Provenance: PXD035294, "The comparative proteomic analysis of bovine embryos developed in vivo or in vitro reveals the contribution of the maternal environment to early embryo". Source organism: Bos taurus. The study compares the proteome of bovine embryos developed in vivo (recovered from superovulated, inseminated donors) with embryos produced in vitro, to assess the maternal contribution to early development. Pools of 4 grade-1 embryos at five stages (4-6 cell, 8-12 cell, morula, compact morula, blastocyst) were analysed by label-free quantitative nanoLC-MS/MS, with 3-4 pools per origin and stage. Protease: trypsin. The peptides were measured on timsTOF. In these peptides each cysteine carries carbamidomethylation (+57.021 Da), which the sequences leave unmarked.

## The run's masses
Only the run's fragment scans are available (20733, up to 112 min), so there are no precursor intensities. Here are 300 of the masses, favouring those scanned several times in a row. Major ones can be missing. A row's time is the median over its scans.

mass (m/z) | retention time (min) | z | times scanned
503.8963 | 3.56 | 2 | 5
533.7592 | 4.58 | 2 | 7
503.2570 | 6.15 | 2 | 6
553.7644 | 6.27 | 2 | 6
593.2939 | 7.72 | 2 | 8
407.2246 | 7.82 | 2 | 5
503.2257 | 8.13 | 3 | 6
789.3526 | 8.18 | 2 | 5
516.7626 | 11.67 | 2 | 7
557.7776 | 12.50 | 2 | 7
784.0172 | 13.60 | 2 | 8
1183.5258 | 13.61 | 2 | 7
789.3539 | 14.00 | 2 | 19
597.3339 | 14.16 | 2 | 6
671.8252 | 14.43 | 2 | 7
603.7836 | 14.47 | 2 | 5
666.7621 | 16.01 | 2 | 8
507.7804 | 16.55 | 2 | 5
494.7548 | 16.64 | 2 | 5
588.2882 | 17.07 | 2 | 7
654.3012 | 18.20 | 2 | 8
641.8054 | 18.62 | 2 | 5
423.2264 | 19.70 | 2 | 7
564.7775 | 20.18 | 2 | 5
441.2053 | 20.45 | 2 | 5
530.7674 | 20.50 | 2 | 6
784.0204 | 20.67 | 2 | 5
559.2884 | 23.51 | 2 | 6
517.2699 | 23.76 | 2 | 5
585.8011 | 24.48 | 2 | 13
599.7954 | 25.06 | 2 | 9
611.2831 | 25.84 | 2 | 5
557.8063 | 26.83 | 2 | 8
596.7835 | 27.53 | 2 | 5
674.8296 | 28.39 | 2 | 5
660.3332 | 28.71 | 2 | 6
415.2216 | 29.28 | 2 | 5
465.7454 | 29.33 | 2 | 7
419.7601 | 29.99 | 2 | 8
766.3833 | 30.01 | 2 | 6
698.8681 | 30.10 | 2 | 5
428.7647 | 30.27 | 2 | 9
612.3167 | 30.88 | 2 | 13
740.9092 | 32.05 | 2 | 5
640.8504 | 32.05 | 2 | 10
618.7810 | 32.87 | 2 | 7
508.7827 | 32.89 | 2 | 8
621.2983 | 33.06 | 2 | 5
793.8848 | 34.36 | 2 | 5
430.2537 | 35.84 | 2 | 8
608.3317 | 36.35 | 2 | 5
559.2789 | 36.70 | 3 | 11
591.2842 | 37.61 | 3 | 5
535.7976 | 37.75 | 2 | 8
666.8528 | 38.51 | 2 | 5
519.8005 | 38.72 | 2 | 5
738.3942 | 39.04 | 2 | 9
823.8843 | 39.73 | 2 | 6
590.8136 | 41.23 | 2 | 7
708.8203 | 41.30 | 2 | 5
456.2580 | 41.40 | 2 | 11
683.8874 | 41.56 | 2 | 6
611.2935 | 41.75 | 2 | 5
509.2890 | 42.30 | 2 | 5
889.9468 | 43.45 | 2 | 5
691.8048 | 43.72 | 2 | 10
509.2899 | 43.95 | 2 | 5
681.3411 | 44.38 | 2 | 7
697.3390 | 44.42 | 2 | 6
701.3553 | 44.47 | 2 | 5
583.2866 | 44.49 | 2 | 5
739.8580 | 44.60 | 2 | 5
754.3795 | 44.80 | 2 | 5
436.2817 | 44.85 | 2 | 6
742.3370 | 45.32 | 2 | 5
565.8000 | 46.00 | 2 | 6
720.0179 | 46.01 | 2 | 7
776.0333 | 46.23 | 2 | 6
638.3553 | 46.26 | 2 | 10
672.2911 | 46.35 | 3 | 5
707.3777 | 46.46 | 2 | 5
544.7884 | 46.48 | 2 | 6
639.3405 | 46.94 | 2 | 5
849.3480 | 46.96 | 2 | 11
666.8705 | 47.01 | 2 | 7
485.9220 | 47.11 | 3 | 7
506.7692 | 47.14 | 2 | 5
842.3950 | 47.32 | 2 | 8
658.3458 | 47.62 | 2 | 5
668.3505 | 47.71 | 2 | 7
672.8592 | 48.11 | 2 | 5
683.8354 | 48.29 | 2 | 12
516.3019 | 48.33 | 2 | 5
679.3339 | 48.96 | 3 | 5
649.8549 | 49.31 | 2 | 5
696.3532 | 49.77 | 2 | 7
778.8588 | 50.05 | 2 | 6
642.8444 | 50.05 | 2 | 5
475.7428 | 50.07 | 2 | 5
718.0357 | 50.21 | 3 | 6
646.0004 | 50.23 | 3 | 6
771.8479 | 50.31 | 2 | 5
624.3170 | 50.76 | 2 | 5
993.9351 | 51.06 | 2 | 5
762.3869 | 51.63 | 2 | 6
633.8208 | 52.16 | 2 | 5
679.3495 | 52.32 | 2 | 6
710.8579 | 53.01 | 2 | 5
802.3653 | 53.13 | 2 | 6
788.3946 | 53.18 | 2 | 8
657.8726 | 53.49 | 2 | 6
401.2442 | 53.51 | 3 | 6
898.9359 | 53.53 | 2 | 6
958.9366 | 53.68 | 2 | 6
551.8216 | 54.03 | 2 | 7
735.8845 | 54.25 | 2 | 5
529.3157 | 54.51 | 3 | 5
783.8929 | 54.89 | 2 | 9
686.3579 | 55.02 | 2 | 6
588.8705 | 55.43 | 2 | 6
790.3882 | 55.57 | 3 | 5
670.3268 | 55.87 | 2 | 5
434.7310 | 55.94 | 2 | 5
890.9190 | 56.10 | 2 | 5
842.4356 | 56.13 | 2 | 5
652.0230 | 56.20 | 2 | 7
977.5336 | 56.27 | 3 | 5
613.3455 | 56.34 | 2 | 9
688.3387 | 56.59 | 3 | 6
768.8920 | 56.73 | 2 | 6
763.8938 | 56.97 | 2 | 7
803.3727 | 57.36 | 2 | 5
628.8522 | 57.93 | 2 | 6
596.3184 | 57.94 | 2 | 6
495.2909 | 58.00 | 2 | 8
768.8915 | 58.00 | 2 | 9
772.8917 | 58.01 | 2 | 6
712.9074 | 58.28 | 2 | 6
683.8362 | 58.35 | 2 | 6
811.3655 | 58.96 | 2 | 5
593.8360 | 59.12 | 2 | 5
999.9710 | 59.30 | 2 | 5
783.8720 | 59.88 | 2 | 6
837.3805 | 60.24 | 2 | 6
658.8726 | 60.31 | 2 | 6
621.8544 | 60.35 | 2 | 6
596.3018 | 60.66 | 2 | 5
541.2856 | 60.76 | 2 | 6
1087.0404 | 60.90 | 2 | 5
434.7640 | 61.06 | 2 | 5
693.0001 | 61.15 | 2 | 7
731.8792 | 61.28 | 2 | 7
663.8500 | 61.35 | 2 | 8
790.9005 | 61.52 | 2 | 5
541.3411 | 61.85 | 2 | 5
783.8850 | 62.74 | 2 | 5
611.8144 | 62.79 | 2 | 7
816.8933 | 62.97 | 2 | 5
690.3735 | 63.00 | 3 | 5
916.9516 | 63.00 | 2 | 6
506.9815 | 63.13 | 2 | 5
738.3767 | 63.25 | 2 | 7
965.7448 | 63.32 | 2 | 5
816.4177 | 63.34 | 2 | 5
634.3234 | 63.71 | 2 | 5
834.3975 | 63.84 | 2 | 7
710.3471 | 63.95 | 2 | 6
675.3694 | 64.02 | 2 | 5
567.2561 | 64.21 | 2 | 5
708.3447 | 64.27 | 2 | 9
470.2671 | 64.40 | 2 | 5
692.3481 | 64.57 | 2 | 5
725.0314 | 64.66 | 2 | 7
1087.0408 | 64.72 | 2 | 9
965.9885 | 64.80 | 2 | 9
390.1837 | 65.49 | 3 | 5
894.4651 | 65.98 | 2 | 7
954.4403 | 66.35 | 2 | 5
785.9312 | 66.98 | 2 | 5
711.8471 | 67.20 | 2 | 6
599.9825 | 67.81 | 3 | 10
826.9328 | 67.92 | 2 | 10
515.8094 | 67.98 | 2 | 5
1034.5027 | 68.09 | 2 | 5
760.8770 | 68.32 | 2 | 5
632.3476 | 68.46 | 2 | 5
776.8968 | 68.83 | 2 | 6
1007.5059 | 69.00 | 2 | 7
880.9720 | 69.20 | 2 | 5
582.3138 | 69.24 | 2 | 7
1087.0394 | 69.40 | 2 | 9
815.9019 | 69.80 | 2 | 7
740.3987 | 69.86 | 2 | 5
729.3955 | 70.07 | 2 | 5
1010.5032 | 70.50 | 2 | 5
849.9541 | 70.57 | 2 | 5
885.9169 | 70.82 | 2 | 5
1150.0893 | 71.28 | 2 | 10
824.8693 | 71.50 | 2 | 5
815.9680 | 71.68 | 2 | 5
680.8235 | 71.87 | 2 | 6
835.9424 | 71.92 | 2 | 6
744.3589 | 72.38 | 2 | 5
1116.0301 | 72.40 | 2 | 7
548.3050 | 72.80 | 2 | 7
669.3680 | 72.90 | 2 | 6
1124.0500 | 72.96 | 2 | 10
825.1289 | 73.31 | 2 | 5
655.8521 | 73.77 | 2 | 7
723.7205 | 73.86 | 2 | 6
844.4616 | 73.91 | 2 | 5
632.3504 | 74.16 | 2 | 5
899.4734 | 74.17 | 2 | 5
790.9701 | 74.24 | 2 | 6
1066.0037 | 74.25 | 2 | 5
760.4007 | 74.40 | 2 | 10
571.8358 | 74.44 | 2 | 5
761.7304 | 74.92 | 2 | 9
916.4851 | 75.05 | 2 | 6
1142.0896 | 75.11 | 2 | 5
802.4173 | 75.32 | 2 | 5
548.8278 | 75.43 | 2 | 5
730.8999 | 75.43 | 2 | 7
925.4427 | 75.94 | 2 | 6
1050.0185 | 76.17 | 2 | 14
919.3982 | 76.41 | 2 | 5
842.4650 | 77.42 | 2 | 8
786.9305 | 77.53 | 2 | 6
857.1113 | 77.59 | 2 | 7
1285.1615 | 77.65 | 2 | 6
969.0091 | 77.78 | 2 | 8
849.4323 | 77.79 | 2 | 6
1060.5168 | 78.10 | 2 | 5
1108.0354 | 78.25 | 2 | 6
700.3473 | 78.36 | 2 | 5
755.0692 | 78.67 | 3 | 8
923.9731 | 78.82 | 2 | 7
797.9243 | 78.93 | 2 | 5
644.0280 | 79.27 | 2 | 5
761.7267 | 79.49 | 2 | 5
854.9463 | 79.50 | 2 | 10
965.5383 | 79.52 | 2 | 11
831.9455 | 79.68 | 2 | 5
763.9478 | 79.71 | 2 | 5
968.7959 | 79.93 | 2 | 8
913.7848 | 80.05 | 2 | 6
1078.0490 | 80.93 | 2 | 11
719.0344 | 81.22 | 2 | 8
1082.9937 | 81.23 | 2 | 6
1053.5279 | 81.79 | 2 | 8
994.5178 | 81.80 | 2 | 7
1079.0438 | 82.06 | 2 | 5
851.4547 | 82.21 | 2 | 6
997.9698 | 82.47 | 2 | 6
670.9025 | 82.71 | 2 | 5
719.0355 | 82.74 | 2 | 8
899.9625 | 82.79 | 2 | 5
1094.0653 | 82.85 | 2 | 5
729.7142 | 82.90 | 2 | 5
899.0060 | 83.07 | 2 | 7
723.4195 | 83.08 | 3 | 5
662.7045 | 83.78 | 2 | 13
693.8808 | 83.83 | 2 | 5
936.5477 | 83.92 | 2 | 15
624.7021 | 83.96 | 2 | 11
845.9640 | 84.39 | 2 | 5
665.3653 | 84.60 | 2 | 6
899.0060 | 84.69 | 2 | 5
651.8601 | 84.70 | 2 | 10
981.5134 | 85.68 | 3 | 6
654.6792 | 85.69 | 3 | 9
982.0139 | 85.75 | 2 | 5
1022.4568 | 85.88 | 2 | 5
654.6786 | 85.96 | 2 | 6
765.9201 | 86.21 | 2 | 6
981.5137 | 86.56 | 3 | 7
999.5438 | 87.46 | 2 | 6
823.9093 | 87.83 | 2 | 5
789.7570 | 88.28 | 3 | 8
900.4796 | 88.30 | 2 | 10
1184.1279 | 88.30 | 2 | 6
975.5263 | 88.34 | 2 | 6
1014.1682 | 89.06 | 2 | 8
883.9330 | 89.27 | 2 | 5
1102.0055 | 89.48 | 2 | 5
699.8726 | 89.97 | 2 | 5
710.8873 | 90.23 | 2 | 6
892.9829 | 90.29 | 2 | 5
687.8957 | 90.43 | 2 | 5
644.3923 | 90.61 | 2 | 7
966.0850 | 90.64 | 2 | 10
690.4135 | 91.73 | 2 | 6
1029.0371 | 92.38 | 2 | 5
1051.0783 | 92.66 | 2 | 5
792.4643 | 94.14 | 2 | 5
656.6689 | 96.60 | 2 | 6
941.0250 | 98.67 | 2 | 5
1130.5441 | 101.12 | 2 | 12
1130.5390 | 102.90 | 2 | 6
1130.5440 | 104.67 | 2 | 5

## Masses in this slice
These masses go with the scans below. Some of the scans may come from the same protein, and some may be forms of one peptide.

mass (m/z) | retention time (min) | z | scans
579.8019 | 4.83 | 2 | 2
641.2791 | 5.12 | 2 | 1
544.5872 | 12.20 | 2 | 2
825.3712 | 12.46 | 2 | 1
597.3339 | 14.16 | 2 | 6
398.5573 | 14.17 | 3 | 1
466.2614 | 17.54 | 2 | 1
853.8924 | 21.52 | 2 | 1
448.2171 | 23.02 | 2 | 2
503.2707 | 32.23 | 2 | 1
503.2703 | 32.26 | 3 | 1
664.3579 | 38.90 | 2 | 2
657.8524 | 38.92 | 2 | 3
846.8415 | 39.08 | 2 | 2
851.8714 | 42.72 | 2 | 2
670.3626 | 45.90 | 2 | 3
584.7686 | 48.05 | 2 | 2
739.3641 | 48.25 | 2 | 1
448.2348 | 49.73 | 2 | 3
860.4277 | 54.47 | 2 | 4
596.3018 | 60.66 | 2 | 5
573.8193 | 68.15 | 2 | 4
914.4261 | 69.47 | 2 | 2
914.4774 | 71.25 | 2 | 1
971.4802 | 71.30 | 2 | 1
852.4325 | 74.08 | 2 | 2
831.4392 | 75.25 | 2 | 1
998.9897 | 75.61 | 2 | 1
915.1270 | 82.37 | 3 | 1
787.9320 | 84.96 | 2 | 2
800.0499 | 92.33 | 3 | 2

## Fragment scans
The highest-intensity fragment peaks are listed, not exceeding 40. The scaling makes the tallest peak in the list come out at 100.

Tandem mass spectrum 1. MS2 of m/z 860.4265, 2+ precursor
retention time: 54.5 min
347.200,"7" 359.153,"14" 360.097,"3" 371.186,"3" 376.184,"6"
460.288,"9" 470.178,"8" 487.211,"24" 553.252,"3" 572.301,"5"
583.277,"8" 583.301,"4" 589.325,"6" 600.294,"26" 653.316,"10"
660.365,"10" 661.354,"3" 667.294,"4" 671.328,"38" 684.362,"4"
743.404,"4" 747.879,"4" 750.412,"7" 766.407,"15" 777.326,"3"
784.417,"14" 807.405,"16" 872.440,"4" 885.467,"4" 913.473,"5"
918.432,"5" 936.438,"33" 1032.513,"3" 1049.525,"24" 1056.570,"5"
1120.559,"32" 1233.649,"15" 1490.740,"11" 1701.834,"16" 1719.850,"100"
Candidate: TQEQLALEM(ox)AELTAR [0.99]
From: Moesin (MSN, Q2HJ49)
Peak assignments:
347.200: y3
359.153: b3
460.288: y4
470.178: b4-NH3
487.211: b4
572.301: y5-NH3
583.277: b5-NH3
589.325: y5
600.294: b5
653.316: b6-H2O
660.365: y6
671.328: b6
743.404: y7-CH4SO
766.407: b7-H2O
784.417: b7
807.405: y7
872.440: y8-CH4SO
885.467: a8
913.473: b8
918.432: y8-H2O
936.438: y8
1032.513: y9-NH3
1049.525: y9
1120.559: y10
1233.649: y11
1490.740: y13
1719.850: p

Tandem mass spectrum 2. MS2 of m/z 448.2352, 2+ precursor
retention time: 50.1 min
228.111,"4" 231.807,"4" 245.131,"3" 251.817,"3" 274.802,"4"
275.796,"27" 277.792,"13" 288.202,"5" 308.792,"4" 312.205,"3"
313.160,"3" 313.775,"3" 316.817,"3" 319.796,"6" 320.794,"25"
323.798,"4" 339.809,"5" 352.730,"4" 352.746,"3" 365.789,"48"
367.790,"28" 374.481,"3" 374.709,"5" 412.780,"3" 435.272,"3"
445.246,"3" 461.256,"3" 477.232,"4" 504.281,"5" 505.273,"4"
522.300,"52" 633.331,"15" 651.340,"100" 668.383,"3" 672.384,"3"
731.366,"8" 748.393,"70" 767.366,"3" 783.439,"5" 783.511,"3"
Candidate: FPESFLR [0.99]
From: Transducin-like enhancer protein 6 (TLE6, A0AAA9ST08)
Peak assignments:
245.131: b2
288.202: y2
374.709: y6++
435.272: y3
477.232: int. ESFL
505.273: y4-NH3
522.300: y4
633.331: y5-H2O
651.340: y5
731.366: y6-NH3
748.393: y6

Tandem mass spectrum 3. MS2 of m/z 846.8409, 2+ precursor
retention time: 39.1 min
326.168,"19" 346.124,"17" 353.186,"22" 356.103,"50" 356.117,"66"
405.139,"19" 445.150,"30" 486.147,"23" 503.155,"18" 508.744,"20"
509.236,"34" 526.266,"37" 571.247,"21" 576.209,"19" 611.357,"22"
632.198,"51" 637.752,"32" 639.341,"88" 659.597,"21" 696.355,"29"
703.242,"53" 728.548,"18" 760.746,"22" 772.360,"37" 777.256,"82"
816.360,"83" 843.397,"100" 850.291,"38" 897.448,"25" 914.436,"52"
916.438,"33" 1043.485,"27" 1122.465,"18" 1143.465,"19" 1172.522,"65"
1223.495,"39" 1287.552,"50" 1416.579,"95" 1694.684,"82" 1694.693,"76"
Candidate: APGTQALGM(ox)AEEDEEE [0.99]
From: Metaxin-1 (MTX1, Q2TBS1)
Peak assignments:
405.139: int. GM(ox)AE
503.155: y4-H2O
509.236: b6-NH3
526.266: b6
632.198: y5-H2O
639.341: b7
696.355: b8
843.397: b9
850.291: y7
914.436: b10
1043.485: b11
1172.522: b12
1287.552: b13
1416.579: b14

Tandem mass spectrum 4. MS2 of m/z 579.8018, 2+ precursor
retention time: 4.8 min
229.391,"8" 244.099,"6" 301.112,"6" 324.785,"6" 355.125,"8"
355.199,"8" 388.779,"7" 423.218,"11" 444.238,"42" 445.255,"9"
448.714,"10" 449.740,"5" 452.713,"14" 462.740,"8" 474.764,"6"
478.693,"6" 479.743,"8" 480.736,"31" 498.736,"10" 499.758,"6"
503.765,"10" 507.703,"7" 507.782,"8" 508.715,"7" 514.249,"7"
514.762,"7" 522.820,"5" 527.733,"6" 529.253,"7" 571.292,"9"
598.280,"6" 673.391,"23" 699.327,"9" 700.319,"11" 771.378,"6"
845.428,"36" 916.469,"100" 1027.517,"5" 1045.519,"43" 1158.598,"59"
Candidate: LEAGDTKPEAK [0.99]
From: NADH dehydrogenase [ubiquinone] iron-sulfur protein 3, mitochondrial (NDUFS3, P23709)
Peak assignments:
423.218: y8++
444.238: y4
449.740: y9-H2O++
514.249: y10-H2O++
571.292: p-NH3++
673.391: y6
771.378: y7-NH3
845.428: y8
916.469: y9
1027.517: y10-H2O
1045.519: y10
1158.598: p

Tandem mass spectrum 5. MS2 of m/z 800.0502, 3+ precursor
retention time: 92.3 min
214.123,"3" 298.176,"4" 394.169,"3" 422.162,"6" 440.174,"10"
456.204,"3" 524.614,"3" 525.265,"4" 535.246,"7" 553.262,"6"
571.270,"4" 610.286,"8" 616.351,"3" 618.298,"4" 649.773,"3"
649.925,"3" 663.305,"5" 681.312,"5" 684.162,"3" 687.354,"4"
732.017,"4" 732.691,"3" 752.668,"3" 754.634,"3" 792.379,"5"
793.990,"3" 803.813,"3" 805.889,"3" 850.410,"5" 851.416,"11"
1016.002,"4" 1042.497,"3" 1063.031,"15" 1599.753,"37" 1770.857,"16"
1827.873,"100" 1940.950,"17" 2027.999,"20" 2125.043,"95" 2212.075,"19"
Candidate: EGSPSLGAVGQEMLSHMAQELAR [0.90]
From: Transducin-like enhancer protein 6 (TLE6, A0AAA9ST08)
Peak assignments:
298.176: int. PSL
440.174: b5-H2O
553.262: b6-H2O
571.270: b6
610.286: b7-H2O
681.312: b8-H2O
850.410: y15++
1042.497: y9
1063.031: y20++
1770.857: y16
1827.873: y17
1940.950: y18
2027.999: y19
2125.043: y20
2212.075: y21

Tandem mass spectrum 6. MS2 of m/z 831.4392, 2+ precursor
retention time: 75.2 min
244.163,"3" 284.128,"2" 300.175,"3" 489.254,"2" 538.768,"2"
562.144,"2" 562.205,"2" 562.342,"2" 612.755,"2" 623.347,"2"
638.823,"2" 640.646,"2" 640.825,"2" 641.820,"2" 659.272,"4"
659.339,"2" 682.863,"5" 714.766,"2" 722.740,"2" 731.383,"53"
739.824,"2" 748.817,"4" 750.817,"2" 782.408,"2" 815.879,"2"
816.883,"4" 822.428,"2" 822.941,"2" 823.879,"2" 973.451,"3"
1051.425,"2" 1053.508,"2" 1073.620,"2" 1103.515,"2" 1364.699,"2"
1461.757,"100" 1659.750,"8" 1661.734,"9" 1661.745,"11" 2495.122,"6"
Candidate: VTPPEGYDVITVFPK [0.60]
From: PDZ and LIM domain protein 1 (PDLIM1, Q5E9E1), if the peptide is right
Peak assignments:
244.163: y2
682.863: y12++
731.383: y13++
822.428: p-H2O++
822.941: p-NH3++
1053.508: b10-H2O
1364.699: y12
1461.757: y13

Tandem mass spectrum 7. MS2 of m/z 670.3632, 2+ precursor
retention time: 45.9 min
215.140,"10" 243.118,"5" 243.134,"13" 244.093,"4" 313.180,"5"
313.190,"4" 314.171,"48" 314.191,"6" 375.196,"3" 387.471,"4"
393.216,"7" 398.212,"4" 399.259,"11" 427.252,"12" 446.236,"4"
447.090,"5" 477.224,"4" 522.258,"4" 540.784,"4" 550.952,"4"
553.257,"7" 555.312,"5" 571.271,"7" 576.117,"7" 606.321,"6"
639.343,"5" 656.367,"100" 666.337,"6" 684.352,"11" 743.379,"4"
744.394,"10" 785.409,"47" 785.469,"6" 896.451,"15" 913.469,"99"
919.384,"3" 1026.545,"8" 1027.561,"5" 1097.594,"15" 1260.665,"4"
Candidate: LEAIQEPLAAER [0.99]
From: Paralemmin 3 (PALM3, A0A3Q1LZW1)
Peak assignments:
215.140: a2
243.134: b2
314.171: b3
375.196: y3
393.216: y7++
399.259: a4
427.252: b4
446.236: y4
540.784: y10-NH3++
555.312: b5
639.343: y6-NH3
656.367: y6
666.337: b6-H2O
684.352: b6
785.409: y7
896.451: y8-NH3
913.469: y8
1026.545: y9
1097.594: y10

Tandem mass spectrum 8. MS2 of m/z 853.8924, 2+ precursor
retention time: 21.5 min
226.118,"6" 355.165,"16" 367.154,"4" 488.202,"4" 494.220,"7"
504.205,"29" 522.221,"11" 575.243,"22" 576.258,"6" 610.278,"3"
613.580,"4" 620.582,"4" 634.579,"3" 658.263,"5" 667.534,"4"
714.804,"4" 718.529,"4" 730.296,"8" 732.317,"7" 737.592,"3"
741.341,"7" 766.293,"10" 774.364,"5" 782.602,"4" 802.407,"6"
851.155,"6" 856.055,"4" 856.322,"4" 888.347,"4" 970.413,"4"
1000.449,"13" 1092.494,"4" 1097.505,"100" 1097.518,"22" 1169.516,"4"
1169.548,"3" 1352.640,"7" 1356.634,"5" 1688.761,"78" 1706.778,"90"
Candidate: QPEPSAPPEGEEASGPK [0.90]
From: Paralemmin 3 (PALM3, A0A3Q1LZW1)
Peak assignments:
226.118: b2
355.165: b3
522.221: b5-NH3
576.258: y12-NH3++
610.278: b6
741.341: y15++
774.364: y8
1000.449: y10
1097.505: y11
1352.640: y14
1706.778: p

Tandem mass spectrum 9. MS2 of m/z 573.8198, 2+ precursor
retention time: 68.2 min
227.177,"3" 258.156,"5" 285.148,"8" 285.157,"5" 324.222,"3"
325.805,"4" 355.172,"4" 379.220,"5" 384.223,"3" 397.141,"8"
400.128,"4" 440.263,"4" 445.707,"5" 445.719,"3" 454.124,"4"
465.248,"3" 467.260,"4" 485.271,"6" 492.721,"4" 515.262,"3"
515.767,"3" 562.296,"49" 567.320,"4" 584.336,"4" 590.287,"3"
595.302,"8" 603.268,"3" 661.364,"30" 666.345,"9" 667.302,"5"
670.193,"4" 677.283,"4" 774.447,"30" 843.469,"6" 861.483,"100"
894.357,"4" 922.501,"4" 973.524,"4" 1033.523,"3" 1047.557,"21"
Candidate: VWSLVGQVMK [0.99]
From: Transducin-like enhancer protein 6 (TLE6, A0AAA9ST08)
Peak assignments:
258.156: a2
355.172: b3-H2O
384.223: int. VGQV
515.767: y9-NH3++
562.296: y5
567.320: b5-H2O
661.364: y6
774.447: y7
843.469: y8-H2O
861.483: y8
1047.557: y9

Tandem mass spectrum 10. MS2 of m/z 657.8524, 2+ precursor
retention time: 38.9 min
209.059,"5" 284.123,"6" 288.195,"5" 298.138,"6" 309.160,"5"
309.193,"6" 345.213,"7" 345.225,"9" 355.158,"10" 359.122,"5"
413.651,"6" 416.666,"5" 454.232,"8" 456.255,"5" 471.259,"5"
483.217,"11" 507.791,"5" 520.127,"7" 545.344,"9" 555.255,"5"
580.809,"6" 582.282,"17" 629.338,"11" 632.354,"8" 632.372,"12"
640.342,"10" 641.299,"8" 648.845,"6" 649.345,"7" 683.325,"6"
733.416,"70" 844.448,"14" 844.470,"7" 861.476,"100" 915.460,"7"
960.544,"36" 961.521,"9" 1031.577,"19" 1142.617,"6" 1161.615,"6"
Candidate: GPEAVQTSSLGLR [0.99]
From: Paralemmin 3 (PALM3, A0A3Q1LZW1)
Peak assignments:
284.123: b3
298.138: int. PEA
345.225: y3
355.158: b4
454.232: b5
507.791: y10-NH3++
545.344: y5
580.809: y11++
582.282: b6
629.338: y12++
632.372: y6
648.845: p-H2O++
649.345: p-NH3++
683.325: b7
733.416: y7
844.448: y8-NH3
861.476: y8
960.544: y9
1031.577: y10
1142.617: y11-H2O

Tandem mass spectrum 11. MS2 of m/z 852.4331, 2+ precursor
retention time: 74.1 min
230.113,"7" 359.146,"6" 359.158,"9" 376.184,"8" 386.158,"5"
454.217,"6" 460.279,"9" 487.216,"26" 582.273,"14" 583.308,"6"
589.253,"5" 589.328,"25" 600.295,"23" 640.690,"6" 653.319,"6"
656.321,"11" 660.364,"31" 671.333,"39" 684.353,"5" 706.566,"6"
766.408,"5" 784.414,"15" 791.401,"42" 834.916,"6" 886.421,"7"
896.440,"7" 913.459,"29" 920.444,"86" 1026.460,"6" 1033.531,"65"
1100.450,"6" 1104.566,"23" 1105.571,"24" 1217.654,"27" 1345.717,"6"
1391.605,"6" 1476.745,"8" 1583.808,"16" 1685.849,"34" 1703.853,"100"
Relative to scan 1, this peptide measures about 15.99 Da lighter. Shared peaks include that scan's b4, b5, b6, b7, b8, y4, y5 and y6. Shifted by that mass: scan 1's y7 to 791.401, y8 to 920.444, y9 to 1033.531, y10 to 1104.566, y11 to 1217.654.
Candidate: TQEQLALEMAELTAR [0.99]
From: Moesin (MSN, Q2HJ49)
Peak assignments:
230.113: b2
359.158: b3
460.279: y4
487.216: b4
589.328: y5
600.295: b5
653.319: b6-H2O
660.364: y6
671.333: b6
766.408: b7-H2O
784.414: b7
791.401: y7
896.440: b8-NH3
913.459: b8
920.444: y8
1033.531: y9
1104.566: y10
1105.571: y10 13C
1217.654: y11
1345.717: y12
1703.853: p

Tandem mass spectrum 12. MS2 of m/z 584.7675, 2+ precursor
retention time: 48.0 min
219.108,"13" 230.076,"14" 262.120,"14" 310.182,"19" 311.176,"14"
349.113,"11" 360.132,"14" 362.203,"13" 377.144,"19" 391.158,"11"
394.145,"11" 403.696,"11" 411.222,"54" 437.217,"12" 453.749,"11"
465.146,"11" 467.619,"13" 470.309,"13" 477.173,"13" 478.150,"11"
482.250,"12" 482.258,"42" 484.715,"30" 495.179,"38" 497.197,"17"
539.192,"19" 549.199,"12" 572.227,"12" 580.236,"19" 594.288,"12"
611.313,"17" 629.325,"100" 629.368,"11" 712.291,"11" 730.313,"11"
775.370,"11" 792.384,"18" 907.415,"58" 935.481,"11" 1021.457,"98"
Candidate: FNDYFATYK [0.99]
From: Envelope protein syncytin-rum1 (A0ABI0P474)
Peak assignments:
230.076: int. ND
262.120: b2
377.144: b3
411.222: y3
482.258: y4
497.197: int. DYFA
611.313: y5-H2O
629.325: y5
775.370: y6-NH3
792.384: y6
907.415: y7
1021.457: y8

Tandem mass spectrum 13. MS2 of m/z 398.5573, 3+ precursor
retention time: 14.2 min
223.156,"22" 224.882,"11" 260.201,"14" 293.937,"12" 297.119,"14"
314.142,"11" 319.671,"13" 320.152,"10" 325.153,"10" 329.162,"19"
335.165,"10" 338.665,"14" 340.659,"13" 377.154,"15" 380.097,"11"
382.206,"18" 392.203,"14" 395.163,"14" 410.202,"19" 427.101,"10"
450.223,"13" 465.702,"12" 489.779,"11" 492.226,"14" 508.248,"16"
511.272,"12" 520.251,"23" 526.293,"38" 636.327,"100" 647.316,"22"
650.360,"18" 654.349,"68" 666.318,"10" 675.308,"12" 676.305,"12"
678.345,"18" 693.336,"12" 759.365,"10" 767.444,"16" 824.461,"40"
Candidate: IQQGIQEHLK [0.98]
From: Transducin-like enhancer protein 6 (TLE6, A0AAA9ST08)
Peak assignments:
260.201: y2
410.202: b4-NH3
508.248: int. IQEH
526.293: y4
650.360: b6-H2O
654.349: y5
767.444: y6
824.461: y7

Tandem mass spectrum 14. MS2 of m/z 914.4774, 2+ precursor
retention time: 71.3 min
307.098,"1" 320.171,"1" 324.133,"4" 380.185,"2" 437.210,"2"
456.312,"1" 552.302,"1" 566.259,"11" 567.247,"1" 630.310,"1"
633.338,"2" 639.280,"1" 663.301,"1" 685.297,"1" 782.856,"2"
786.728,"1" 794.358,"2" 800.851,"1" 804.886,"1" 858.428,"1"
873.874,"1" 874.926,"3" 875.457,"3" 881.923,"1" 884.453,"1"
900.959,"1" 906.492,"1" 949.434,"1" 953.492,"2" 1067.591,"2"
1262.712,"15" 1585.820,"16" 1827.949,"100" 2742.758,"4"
Candidate: LEHGEPVLATAISSFTR [0.90]
From: Transducin-like enhancer protein 6 (TLE6, A0AAA9ST08)
Peak assignments:
380.185: b3
437.210: b4
566.259: b5
663.301: b6
875.457: b8
953.492: y9
1262.712: y12
1585.820: y15
1827.949: p

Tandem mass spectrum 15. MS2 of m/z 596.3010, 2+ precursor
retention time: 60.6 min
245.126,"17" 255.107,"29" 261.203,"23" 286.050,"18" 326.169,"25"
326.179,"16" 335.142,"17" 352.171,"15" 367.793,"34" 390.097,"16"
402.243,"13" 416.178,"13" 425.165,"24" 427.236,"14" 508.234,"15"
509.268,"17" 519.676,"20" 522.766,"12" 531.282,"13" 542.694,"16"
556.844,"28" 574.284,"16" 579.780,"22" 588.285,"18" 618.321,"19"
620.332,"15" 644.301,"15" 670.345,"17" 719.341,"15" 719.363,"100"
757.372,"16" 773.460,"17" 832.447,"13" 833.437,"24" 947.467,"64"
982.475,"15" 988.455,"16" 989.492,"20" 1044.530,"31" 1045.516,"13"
Candidate: FPDLTSELNR [0.99]
From: DNA mismatch repair protein (MSH6, A0AAA9SZP1)
Peak assignments:
245.126: b2
326.169: int. PDL
402.243: y3
522.766: y9++
531.282: y4
574.284: b5
618.321: y5
719.363: y6
832.447: y7
947.467: y8
1044.530: y9

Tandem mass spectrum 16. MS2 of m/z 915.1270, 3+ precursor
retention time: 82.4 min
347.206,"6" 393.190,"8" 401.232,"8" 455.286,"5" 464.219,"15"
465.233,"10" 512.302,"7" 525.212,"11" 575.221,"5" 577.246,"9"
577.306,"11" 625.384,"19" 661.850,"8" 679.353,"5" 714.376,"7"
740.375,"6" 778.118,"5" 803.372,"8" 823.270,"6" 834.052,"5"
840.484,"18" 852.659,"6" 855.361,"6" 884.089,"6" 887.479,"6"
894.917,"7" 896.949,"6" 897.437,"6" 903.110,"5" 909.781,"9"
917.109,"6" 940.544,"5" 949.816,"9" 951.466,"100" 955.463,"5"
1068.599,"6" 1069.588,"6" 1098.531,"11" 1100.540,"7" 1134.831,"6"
Candidate: LIAVDISQVETTSSSNFPNYIAAM(ox)R [0.90]
From: sn-1-specific diacylglycerol lipase ABHD11 (ABHD11, Q3SZ73)
Peak assignments:
393.190: y3
464.219: y4
512.302: b5
577.306: y5
625.384: b6
740.375: y6
840.484: b8
951.466: y8
1068.599: b10
1098.531: y9

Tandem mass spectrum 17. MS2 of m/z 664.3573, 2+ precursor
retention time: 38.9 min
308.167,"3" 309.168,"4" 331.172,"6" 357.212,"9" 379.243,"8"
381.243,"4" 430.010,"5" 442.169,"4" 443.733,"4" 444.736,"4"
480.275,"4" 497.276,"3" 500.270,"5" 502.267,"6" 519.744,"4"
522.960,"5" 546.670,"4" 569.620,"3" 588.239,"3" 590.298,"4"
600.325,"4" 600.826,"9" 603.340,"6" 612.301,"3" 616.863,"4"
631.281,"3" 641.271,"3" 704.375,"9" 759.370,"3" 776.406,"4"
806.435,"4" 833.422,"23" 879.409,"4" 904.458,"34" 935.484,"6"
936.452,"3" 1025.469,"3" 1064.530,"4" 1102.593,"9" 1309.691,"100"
Candidate: QPVVAETVEEVK [0.99]
From: Large ribosomal subunit protein mL50 (MRPL50, Q2KI49)
Peak assignments:
357.212: y3-H2O
443.733: y8-H2O++
502.267: y9++
600.325: y11++
704.375: y6
806.435: b8-H2O
833.422: y7
904.458: y8
935.484: b9-H2O
936.452: b9-NH3
1064.530: b10-H2O
1102.593: y10

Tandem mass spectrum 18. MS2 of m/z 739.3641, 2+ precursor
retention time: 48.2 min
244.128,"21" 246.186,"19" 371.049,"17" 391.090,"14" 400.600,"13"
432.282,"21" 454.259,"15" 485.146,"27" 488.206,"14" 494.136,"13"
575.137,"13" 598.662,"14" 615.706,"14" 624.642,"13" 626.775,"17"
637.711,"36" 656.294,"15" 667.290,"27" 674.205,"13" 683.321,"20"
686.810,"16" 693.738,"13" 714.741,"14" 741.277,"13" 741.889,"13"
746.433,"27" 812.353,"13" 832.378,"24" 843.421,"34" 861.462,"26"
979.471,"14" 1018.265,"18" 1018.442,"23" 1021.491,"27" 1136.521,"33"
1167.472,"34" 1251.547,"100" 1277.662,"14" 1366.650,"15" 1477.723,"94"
Candidate: ILDDCDSNLSVVK [0.99]
From: E3 SUMO-protein ligase RanBP2 (RANBP2, A0A3Q1LLS4)
Peak assignments:
391.090: int. DDC
432.282: y4
746.433: y7
861.462: y8
1021.491: y9
1136.521: y10
1251.547: y11

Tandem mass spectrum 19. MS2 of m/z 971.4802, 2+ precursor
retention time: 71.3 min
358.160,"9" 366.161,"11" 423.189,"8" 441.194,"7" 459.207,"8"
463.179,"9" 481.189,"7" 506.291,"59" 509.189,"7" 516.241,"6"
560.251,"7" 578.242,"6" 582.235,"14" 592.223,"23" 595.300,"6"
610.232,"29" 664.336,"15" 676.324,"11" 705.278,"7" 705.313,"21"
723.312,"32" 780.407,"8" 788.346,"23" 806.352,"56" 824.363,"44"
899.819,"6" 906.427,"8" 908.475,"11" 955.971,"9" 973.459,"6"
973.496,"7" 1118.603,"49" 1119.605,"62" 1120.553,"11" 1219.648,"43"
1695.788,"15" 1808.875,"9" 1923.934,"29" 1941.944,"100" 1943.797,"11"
Candidate: TYTDELTPIESSVPVYK [0.90]
From: NADH dehydrogenase [ubiquinone] iron-sulfur protein 3, mitochondrial (NDUFS3, P23709)
Peak assignments:
358.160: int. DEL
366.161: b3
459.207: int. TDEL
463.179: b4-H2O
481.189: b4
506.291: y4
582.235: a5
592.223: b5-H2O
610.232: b5
705.313: b6-H2O
723.312: b6
806.352: b7-H2O
824.363: b7
908.475: y8
1118.603: y10
1119.605: y10 13C
1219.648: y11
1941.944: p

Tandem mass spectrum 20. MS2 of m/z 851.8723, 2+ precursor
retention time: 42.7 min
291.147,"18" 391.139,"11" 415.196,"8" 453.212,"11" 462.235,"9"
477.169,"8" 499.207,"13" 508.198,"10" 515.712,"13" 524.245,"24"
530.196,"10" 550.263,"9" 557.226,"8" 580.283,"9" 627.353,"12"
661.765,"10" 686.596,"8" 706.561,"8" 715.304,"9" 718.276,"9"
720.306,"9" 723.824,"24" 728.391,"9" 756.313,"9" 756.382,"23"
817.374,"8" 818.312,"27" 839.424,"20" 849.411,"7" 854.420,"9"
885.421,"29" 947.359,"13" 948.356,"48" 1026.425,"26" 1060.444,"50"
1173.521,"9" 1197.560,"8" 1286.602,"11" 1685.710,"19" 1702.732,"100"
Candidate: GEAGQSLLEM(ox)M(ox)AYDR [0.90]
From: E3 SUMO-protein ligase RanBP2 (RANBP2, A0A3Q1LLS4)
Peak assignments:
453.212: y3
524.245: y4
728.391: a8
756.382: b8
818.312: y6
885.421: b9
947.359: y7
1060.444: y8
1173.521: y9
1702.732: p

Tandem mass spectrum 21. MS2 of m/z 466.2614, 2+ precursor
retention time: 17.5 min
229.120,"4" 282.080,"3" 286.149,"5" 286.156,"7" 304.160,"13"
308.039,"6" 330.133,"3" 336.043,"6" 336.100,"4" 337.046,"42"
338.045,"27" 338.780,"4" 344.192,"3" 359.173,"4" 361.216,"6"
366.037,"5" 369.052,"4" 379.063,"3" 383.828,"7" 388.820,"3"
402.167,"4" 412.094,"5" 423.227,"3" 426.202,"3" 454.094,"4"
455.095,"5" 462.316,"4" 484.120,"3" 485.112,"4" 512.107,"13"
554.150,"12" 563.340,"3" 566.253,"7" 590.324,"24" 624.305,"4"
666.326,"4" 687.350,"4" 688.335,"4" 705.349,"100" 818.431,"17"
Candidate: IIDGATVSR [0.99]
From: Lipoamide acyltransferase component of branched-chain alpha-keto acid dehydrogenase complex, mitochondrial (DBT, P11181)
Peak assignments:
229.120: int. ID
344.192: y3-NH3
361.216: y3
590.324: y6
687.350: y7-H2O
688.335: y7-NH3
705.349: y7
818.431: y8

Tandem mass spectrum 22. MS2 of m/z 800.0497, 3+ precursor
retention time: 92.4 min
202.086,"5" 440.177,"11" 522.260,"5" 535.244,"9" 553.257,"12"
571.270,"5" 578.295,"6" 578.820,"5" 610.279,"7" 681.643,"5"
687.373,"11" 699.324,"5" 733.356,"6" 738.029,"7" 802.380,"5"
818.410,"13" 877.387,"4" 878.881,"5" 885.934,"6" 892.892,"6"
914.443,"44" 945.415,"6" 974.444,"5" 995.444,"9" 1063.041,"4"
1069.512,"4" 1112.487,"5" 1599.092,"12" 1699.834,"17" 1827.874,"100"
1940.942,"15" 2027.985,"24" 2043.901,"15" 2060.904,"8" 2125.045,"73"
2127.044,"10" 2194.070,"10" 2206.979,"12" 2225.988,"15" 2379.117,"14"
The same precursor as scan 5 and at about the same time. Recurring here: scan 5's b6, y17, y18, y19, y20 and y20++.
Candidate: EGSPSLGAVGQEMLSHMAQELAR [0.90]
From: Transducin-like enhancer protein 6 (TLE6, A0AAA9ST08)
Peak assignments:
440.177: b5-H2O
553.257: b6-H2O
571.270: b6
578.295: y10++
610.279: b7-H2O
687.373: y6
699.324: b8
738.029: y21+++
818.410: y7
885.934: y16++
914.443: y17++
1063.041: y20++
1699.834: y15
1827.874: y17
1940.942: y18
2027.985: y19
2125.045: y20
2194.070: y21-H2O
2206.979: b22-NH3

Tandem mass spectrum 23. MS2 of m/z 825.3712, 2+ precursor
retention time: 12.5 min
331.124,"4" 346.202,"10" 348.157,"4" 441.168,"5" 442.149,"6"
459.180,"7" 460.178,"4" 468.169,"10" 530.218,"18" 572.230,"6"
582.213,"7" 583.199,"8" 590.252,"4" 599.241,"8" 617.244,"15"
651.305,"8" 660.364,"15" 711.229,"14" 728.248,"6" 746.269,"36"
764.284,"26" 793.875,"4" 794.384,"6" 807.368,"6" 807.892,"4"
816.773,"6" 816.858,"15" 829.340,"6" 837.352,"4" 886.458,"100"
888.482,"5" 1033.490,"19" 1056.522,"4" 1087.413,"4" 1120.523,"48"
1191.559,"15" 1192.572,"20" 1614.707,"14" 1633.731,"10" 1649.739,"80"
Candidate: NTDQASM(ox)PENTVAQK [0.99]
From: Myosin-10 (MYH10, Q27991)
Peak assignments:
331.124: b3
346.202: y3
441.168: b4-H2O
442.149: b4-NH3
459.180: b4
530.218: b5
599.241: b6-H2O
617.244: b6
651.305: y12-H2O++
660.364: y6
746.269: b7-H2O
764.284: b7
816.858: p-NH3++
886.458: y8
1033.490: y9
1056.522: y10-CH4SO
1120.523: y10
1191.559: y11
1192.572: y11 13C
1649.739: p

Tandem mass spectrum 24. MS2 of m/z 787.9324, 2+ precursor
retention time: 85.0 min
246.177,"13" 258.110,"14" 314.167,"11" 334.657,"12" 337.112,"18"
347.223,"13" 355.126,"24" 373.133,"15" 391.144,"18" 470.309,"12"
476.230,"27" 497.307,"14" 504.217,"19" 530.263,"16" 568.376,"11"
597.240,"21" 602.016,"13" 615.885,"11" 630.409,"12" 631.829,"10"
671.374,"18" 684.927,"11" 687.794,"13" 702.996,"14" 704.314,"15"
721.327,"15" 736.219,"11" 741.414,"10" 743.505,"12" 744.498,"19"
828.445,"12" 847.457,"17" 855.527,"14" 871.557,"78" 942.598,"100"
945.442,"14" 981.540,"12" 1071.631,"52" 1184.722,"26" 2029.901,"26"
Candidate: DTSSLEAQIVALTVK [0.99]
From: Small ribosomal subunit protein uS15m (MRPS15, P82913)
Peak assignments:
246.177: y2
314.167: int. LEA
347.223: y3
373.133: b4-H2O
391.144: b4
630.409: y6
671.374: y13-NH3++
704.314: b7
743.505: y7
871.557: y8
942.598: y9
945.442: b9
1071.631: y10
1184.722: y11

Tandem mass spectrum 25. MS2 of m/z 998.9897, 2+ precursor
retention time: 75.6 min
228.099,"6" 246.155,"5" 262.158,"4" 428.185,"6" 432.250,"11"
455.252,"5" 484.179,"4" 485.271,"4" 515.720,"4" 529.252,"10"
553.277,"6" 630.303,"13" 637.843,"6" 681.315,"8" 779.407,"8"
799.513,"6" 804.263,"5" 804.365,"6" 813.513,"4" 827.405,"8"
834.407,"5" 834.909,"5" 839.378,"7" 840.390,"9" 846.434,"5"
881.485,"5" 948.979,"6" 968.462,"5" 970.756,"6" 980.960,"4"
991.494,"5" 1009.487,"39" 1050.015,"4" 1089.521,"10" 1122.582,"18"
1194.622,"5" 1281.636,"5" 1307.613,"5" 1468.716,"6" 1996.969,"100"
Candidate: ESLAQTSSAITESLM(ox)GISR [0.99]
From: BCL2 interacting protein 1 (BNIP1, A0ABI0NZA1)
Peak assignments:
432.250: y4
529.252: b5
553.277: y10-NH3++
630.303: b6
779.407: y7
804.365: b8
834.407: y16++
834.909: y16++ 13C
991.494: y9-H2O
1009.487: y9
1089.521: b11
1122.582: y10
1468.716: y14
1996.969: p

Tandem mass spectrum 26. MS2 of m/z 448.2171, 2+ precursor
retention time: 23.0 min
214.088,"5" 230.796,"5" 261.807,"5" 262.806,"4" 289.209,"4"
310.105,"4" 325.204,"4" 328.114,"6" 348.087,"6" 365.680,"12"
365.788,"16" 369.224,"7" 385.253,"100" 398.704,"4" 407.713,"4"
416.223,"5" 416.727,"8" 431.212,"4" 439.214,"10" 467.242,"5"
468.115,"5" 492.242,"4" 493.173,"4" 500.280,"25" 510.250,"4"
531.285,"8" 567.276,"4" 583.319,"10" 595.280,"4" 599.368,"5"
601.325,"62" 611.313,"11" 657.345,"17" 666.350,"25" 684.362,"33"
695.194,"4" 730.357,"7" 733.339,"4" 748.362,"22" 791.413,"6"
Candidate: FM(ox)TDPIR [0.99]
From: Eukaryotic initiation factor 4A-III (EIF4A3, Q2NL22)
Peak assignments:
365.680: y6-H2O++
385.253: y3
416.223: p-CH4SO++
439.214: p-H2O++
493.173: b4-H2O
500.280: y4
583.319: y5-H2O
601.325: y5
730.357: y6-H2O
748.362: y6

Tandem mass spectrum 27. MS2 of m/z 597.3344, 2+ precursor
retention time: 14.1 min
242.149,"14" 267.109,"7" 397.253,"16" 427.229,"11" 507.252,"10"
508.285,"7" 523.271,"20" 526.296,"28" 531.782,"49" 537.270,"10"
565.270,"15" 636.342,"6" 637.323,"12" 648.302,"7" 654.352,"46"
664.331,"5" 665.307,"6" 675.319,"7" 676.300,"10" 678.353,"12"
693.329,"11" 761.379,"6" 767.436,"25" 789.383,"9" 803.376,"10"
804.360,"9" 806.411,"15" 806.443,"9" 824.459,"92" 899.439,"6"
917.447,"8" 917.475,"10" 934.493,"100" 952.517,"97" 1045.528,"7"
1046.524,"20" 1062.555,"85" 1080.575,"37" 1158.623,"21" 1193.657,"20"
The same neutral mass as scan 13, in a different charge state and at about the same time. Shared peaks include that scan's y4, y5, y6 and y7.
Candidate: IQQGIQEHLK [0.99]
From: Transducin-like enhancer protein 6 (TLE6, A0AAA9ST08)
Peak assignments:
242.149: b2
267.109: int. EH
397.253: y3
427.229: b4
508.285: y4-H2O
526.296: y4
531.782: y9-H2O++
636.342: y5-H2O
637.323: y5-NH3
654.352: y5
767.436: y6
806.443: y7-H2O
824.459: y7
917.447: b8-NH3
952.517: y8
1062.555: y9-H2O
1080.575: y9
1193.657: p

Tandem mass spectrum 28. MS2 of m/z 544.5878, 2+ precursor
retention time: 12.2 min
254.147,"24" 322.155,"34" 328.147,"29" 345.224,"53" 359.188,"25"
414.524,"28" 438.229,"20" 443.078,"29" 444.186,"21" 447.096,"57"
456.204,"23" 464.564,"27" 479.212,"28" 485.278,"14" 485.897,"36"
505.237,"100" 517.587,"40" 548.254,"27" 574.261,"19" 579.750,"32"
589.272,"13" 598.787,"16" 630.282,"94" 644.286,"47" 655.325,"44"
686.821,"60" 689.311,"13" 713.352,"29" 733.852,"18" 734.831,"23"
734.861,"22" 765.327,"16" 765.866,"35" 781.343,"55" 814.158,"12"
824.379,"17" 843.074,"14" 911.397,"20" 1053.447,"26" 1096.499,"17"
Candidate: no reliable match

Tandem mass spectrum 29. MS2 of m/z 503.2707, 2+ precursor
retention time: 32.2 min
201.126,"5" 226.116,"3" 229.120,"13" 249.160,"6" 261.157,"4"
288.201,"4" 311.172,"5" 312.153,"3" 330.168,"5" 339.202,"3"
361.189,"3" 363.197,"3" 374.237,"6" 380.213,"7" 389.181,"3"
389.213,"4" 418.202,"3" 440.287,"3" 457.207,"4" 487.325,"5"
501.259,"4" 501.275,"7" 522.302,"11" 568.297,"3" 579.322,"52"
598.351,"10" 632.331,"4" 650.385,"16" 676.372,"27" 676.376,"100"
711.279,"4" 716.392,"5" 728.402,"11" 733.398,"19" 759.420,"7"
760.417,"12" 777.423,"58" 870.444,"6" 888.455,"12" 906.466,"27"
Candidate: VETPGAYLR [0.99]
From: Transducin-like enhancer protein 6 (TLE6, A0AAA9ST08)
Peak assignments:
201.126: a2
226.116: int. PGA
229.120: b2
288.201: y2
312.153: b3-H2O
330.168: b3
380.213: y7-H2O++
389.181: int. PGAY
389.213: y7++
522.302: y4
579.322: y5
676.376: y6
759.420: y7-H2O
777.423: y7
888.455: y8-H2O
906.466: y8

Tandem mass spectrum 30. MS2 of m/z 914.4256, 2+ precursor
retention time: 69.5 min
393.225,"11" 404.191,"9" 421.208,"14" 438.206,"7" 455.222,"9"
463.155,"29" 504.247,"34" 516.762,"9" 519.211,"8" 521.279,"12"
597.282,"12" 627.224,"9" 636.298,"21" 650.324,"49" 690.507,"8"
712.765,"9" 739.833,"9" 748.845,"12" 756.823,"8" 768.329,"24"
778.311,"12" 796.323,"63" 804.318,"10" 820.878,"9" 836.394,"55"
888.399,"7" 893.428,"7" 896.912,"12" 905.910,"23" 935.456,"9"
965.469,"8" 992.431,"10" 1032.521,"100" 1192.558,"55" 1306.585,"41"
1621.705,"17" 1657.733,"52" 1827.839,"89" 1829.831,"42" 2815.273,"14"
Candidate: AVYSTNCPVWEQAFR [0.99]
From: Extended synaptotagmin-1 (ESYT1, A0AAF6DMB5)
Peak assignments:
393.225: y3
421.208: b4
463.155: int. STNC
504.247: b5-H2O
516.762: y8++
521.279: y4
636.298: b6
650.324: y5
768.329: a7
778.311: b7-H2O
796.323: b7
820.878: y13-NH3++
836.394: y6
905.910: p-NH3++
935.456: y7
992.431: b9
1032.521: y8
1192.558: y9
1306.585: y10
1657.733: y13
1827.839: p

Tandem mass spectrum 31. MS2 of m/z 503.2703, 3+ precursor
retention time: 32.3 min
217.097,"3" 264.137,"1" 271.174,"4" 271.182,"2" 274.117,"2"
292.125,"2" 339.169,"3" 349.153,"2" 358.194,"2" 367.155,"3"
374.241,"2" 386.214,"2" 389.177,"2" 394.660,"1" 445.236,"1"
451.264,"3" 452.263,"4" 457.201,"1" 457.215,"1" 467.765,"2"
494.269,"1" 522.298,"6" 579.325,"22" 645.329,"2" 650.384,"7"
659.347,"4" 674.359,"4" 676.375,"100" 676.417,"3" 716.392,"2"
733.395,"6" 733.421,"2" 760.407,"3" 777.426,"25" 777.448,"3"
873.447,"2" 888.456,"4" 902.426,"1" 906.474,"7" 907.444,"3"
Candidate: unidentified
Part of the spectrum fits: VETPGAYLR, charge 2, m/z 503.27; its peaks: y3 451.264, y5 579.325, y6 676.375, y7 777.426, y8 906.474

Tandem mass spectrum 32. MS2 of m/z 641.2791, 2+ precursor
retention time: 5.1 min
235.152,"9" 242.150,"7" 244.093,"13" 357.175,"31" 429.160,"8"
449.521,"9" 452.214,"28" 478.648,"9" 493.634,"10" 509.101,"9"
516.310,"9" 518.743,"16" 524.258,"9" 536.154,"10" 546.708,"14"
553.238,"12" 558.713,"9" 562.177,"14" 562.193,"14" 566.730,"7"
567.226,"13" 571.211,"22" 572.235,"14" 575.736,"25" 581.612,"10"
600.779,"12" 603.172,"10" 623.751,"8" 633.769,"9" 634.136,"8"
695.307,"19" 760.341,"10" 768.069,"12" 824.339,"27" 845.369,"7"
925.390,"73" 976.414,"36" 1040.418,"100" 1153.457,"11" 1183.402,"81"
Candidate: LQDTENEAM(ox)SK [0.99]
From: Formin-like protein 2 (FMNL2, A0A3Q1LSX9)
Peak assignments:
242.150: b2
244.093: int. QD
357.175: b3
452.214: y4
575.736: y10-H2O++
695.307: y6
760.341: y7-CH4SO
824.339: y7
925.390: y8
976.414: y9-CH4SO
1040.418: y9

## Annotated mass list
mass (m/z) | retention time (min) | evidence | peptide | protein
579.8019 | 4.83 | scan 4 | LEAGDTKPEAK | NDUFS3
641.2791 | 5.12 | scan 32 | LQDTENEAM(ox)SK | FMNL2
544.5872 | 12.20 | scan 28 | no label | -
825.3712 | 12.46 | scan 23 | NTDQASM(ox)PENTVAQK | MYH10
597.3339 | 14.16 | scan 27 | IQQGIQEHLK | TLE6
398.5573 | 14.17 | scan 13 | IQQGIQEHLK | TLE6
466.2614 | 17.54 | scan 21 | IIDGATVSR | DBT
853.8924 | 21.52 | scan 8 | QPEPSAPPEGEEASGPK | PALM3
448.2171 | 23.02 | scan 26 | FM(ox)TDPIR | EIF4A3
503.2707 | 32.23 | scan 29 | VETPGAYLR | TLE6
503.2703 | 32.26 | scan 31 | no label | -
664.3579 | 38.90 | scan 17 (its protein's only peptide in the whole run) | QPVVAETVEEVK | MRPL50 (rests on one peptide)
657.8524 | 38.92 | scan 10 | GPEAVQTSSLGLR | PALM3
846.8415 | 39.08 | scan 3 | APGTQALGM(ox)AEEDEEE | MTX1
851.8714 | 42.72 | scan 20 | GEAGQSLLEM(ox)M(ox)AYDR | RANBP2
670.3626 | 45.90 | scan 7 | LEAIQEPLAAER | PALM3
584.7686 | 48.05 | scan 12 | FNDYFATYK | Envelope protein syncytin-rum1 (A0ABI0P474)
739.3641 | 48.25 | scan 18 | ILDDCDSNLSVVK | RANBP2
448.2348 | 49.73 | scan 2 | FPESFLR | TLE6
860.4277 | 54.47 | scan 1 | TQEQLALEM(ox)AELTAR | MSN
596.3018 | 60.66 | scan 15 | FPDLTSELNR | MSH6
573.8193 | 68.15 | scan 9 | VWSLVGQVMK | TLE6
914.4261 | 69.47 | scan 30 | AVYSTNCPVWEQAFR | ESYT1
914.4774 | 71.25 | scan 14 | LEHGEPVLATAISSFTR | TLE6
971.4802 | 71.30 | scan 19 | TYTDELTPIESSVPVYK | NDUFS3
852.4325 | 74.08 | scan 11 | TQEQLALEMAELTAR | MSN
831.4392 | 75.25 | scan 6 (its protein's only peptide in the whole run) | VTPPEGYDVITVFPK (uncertain) | PDLIM1, if the peptide is right (rests on one peptide)
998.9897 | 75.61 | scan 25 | ESLAQTSSAITESLM(ox)GISR | BNIP1
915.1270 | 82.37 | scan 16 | LIAVDISQVETTSSSNFPNYIAAM(ox)R | ABHD11
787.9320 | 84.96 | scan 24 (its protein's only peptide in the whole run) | DTSSLEAQIVALTVK | MRPS15 (rests on one peptide)
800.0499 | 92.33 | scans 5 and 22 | EGSPSLGAVGQEMLSHMAQELAR | TLE6

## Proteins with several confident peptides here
- Scans 2, 5, 9, 13, 14, 22, 27 and 29: 6 peptides of Transducin-like enhancer protein 6 (TLE6, A0AAA9ST08). These scans cover residues 45-54, 248-270, 315-331, 343-352 and 355-370 of its 604 residues.
- Scans 4 and 19: 2 peptides of NADH dehydrogenase [ubiquinone] iron-sulfur protein 3, mitochondrial (NDUFS3, P23709). These scans cover residues 147-163 and 256-266 of its 266 residues.
- Scans 7, 8 and 10: 3 peptides of Paralemmin 3 (PALM3, A0A3Q1LZW1). These scans cover residues 313-325, 501-512 and 736-752 of its 762 residues.
- Scans 18 and 20: 2 peptides of E3 SUMO-protein ligase RanBP2 (RANBP2, A0A3Q1LLS4). These scans cover residues 418-432 and 803-815 of its 3117 residues.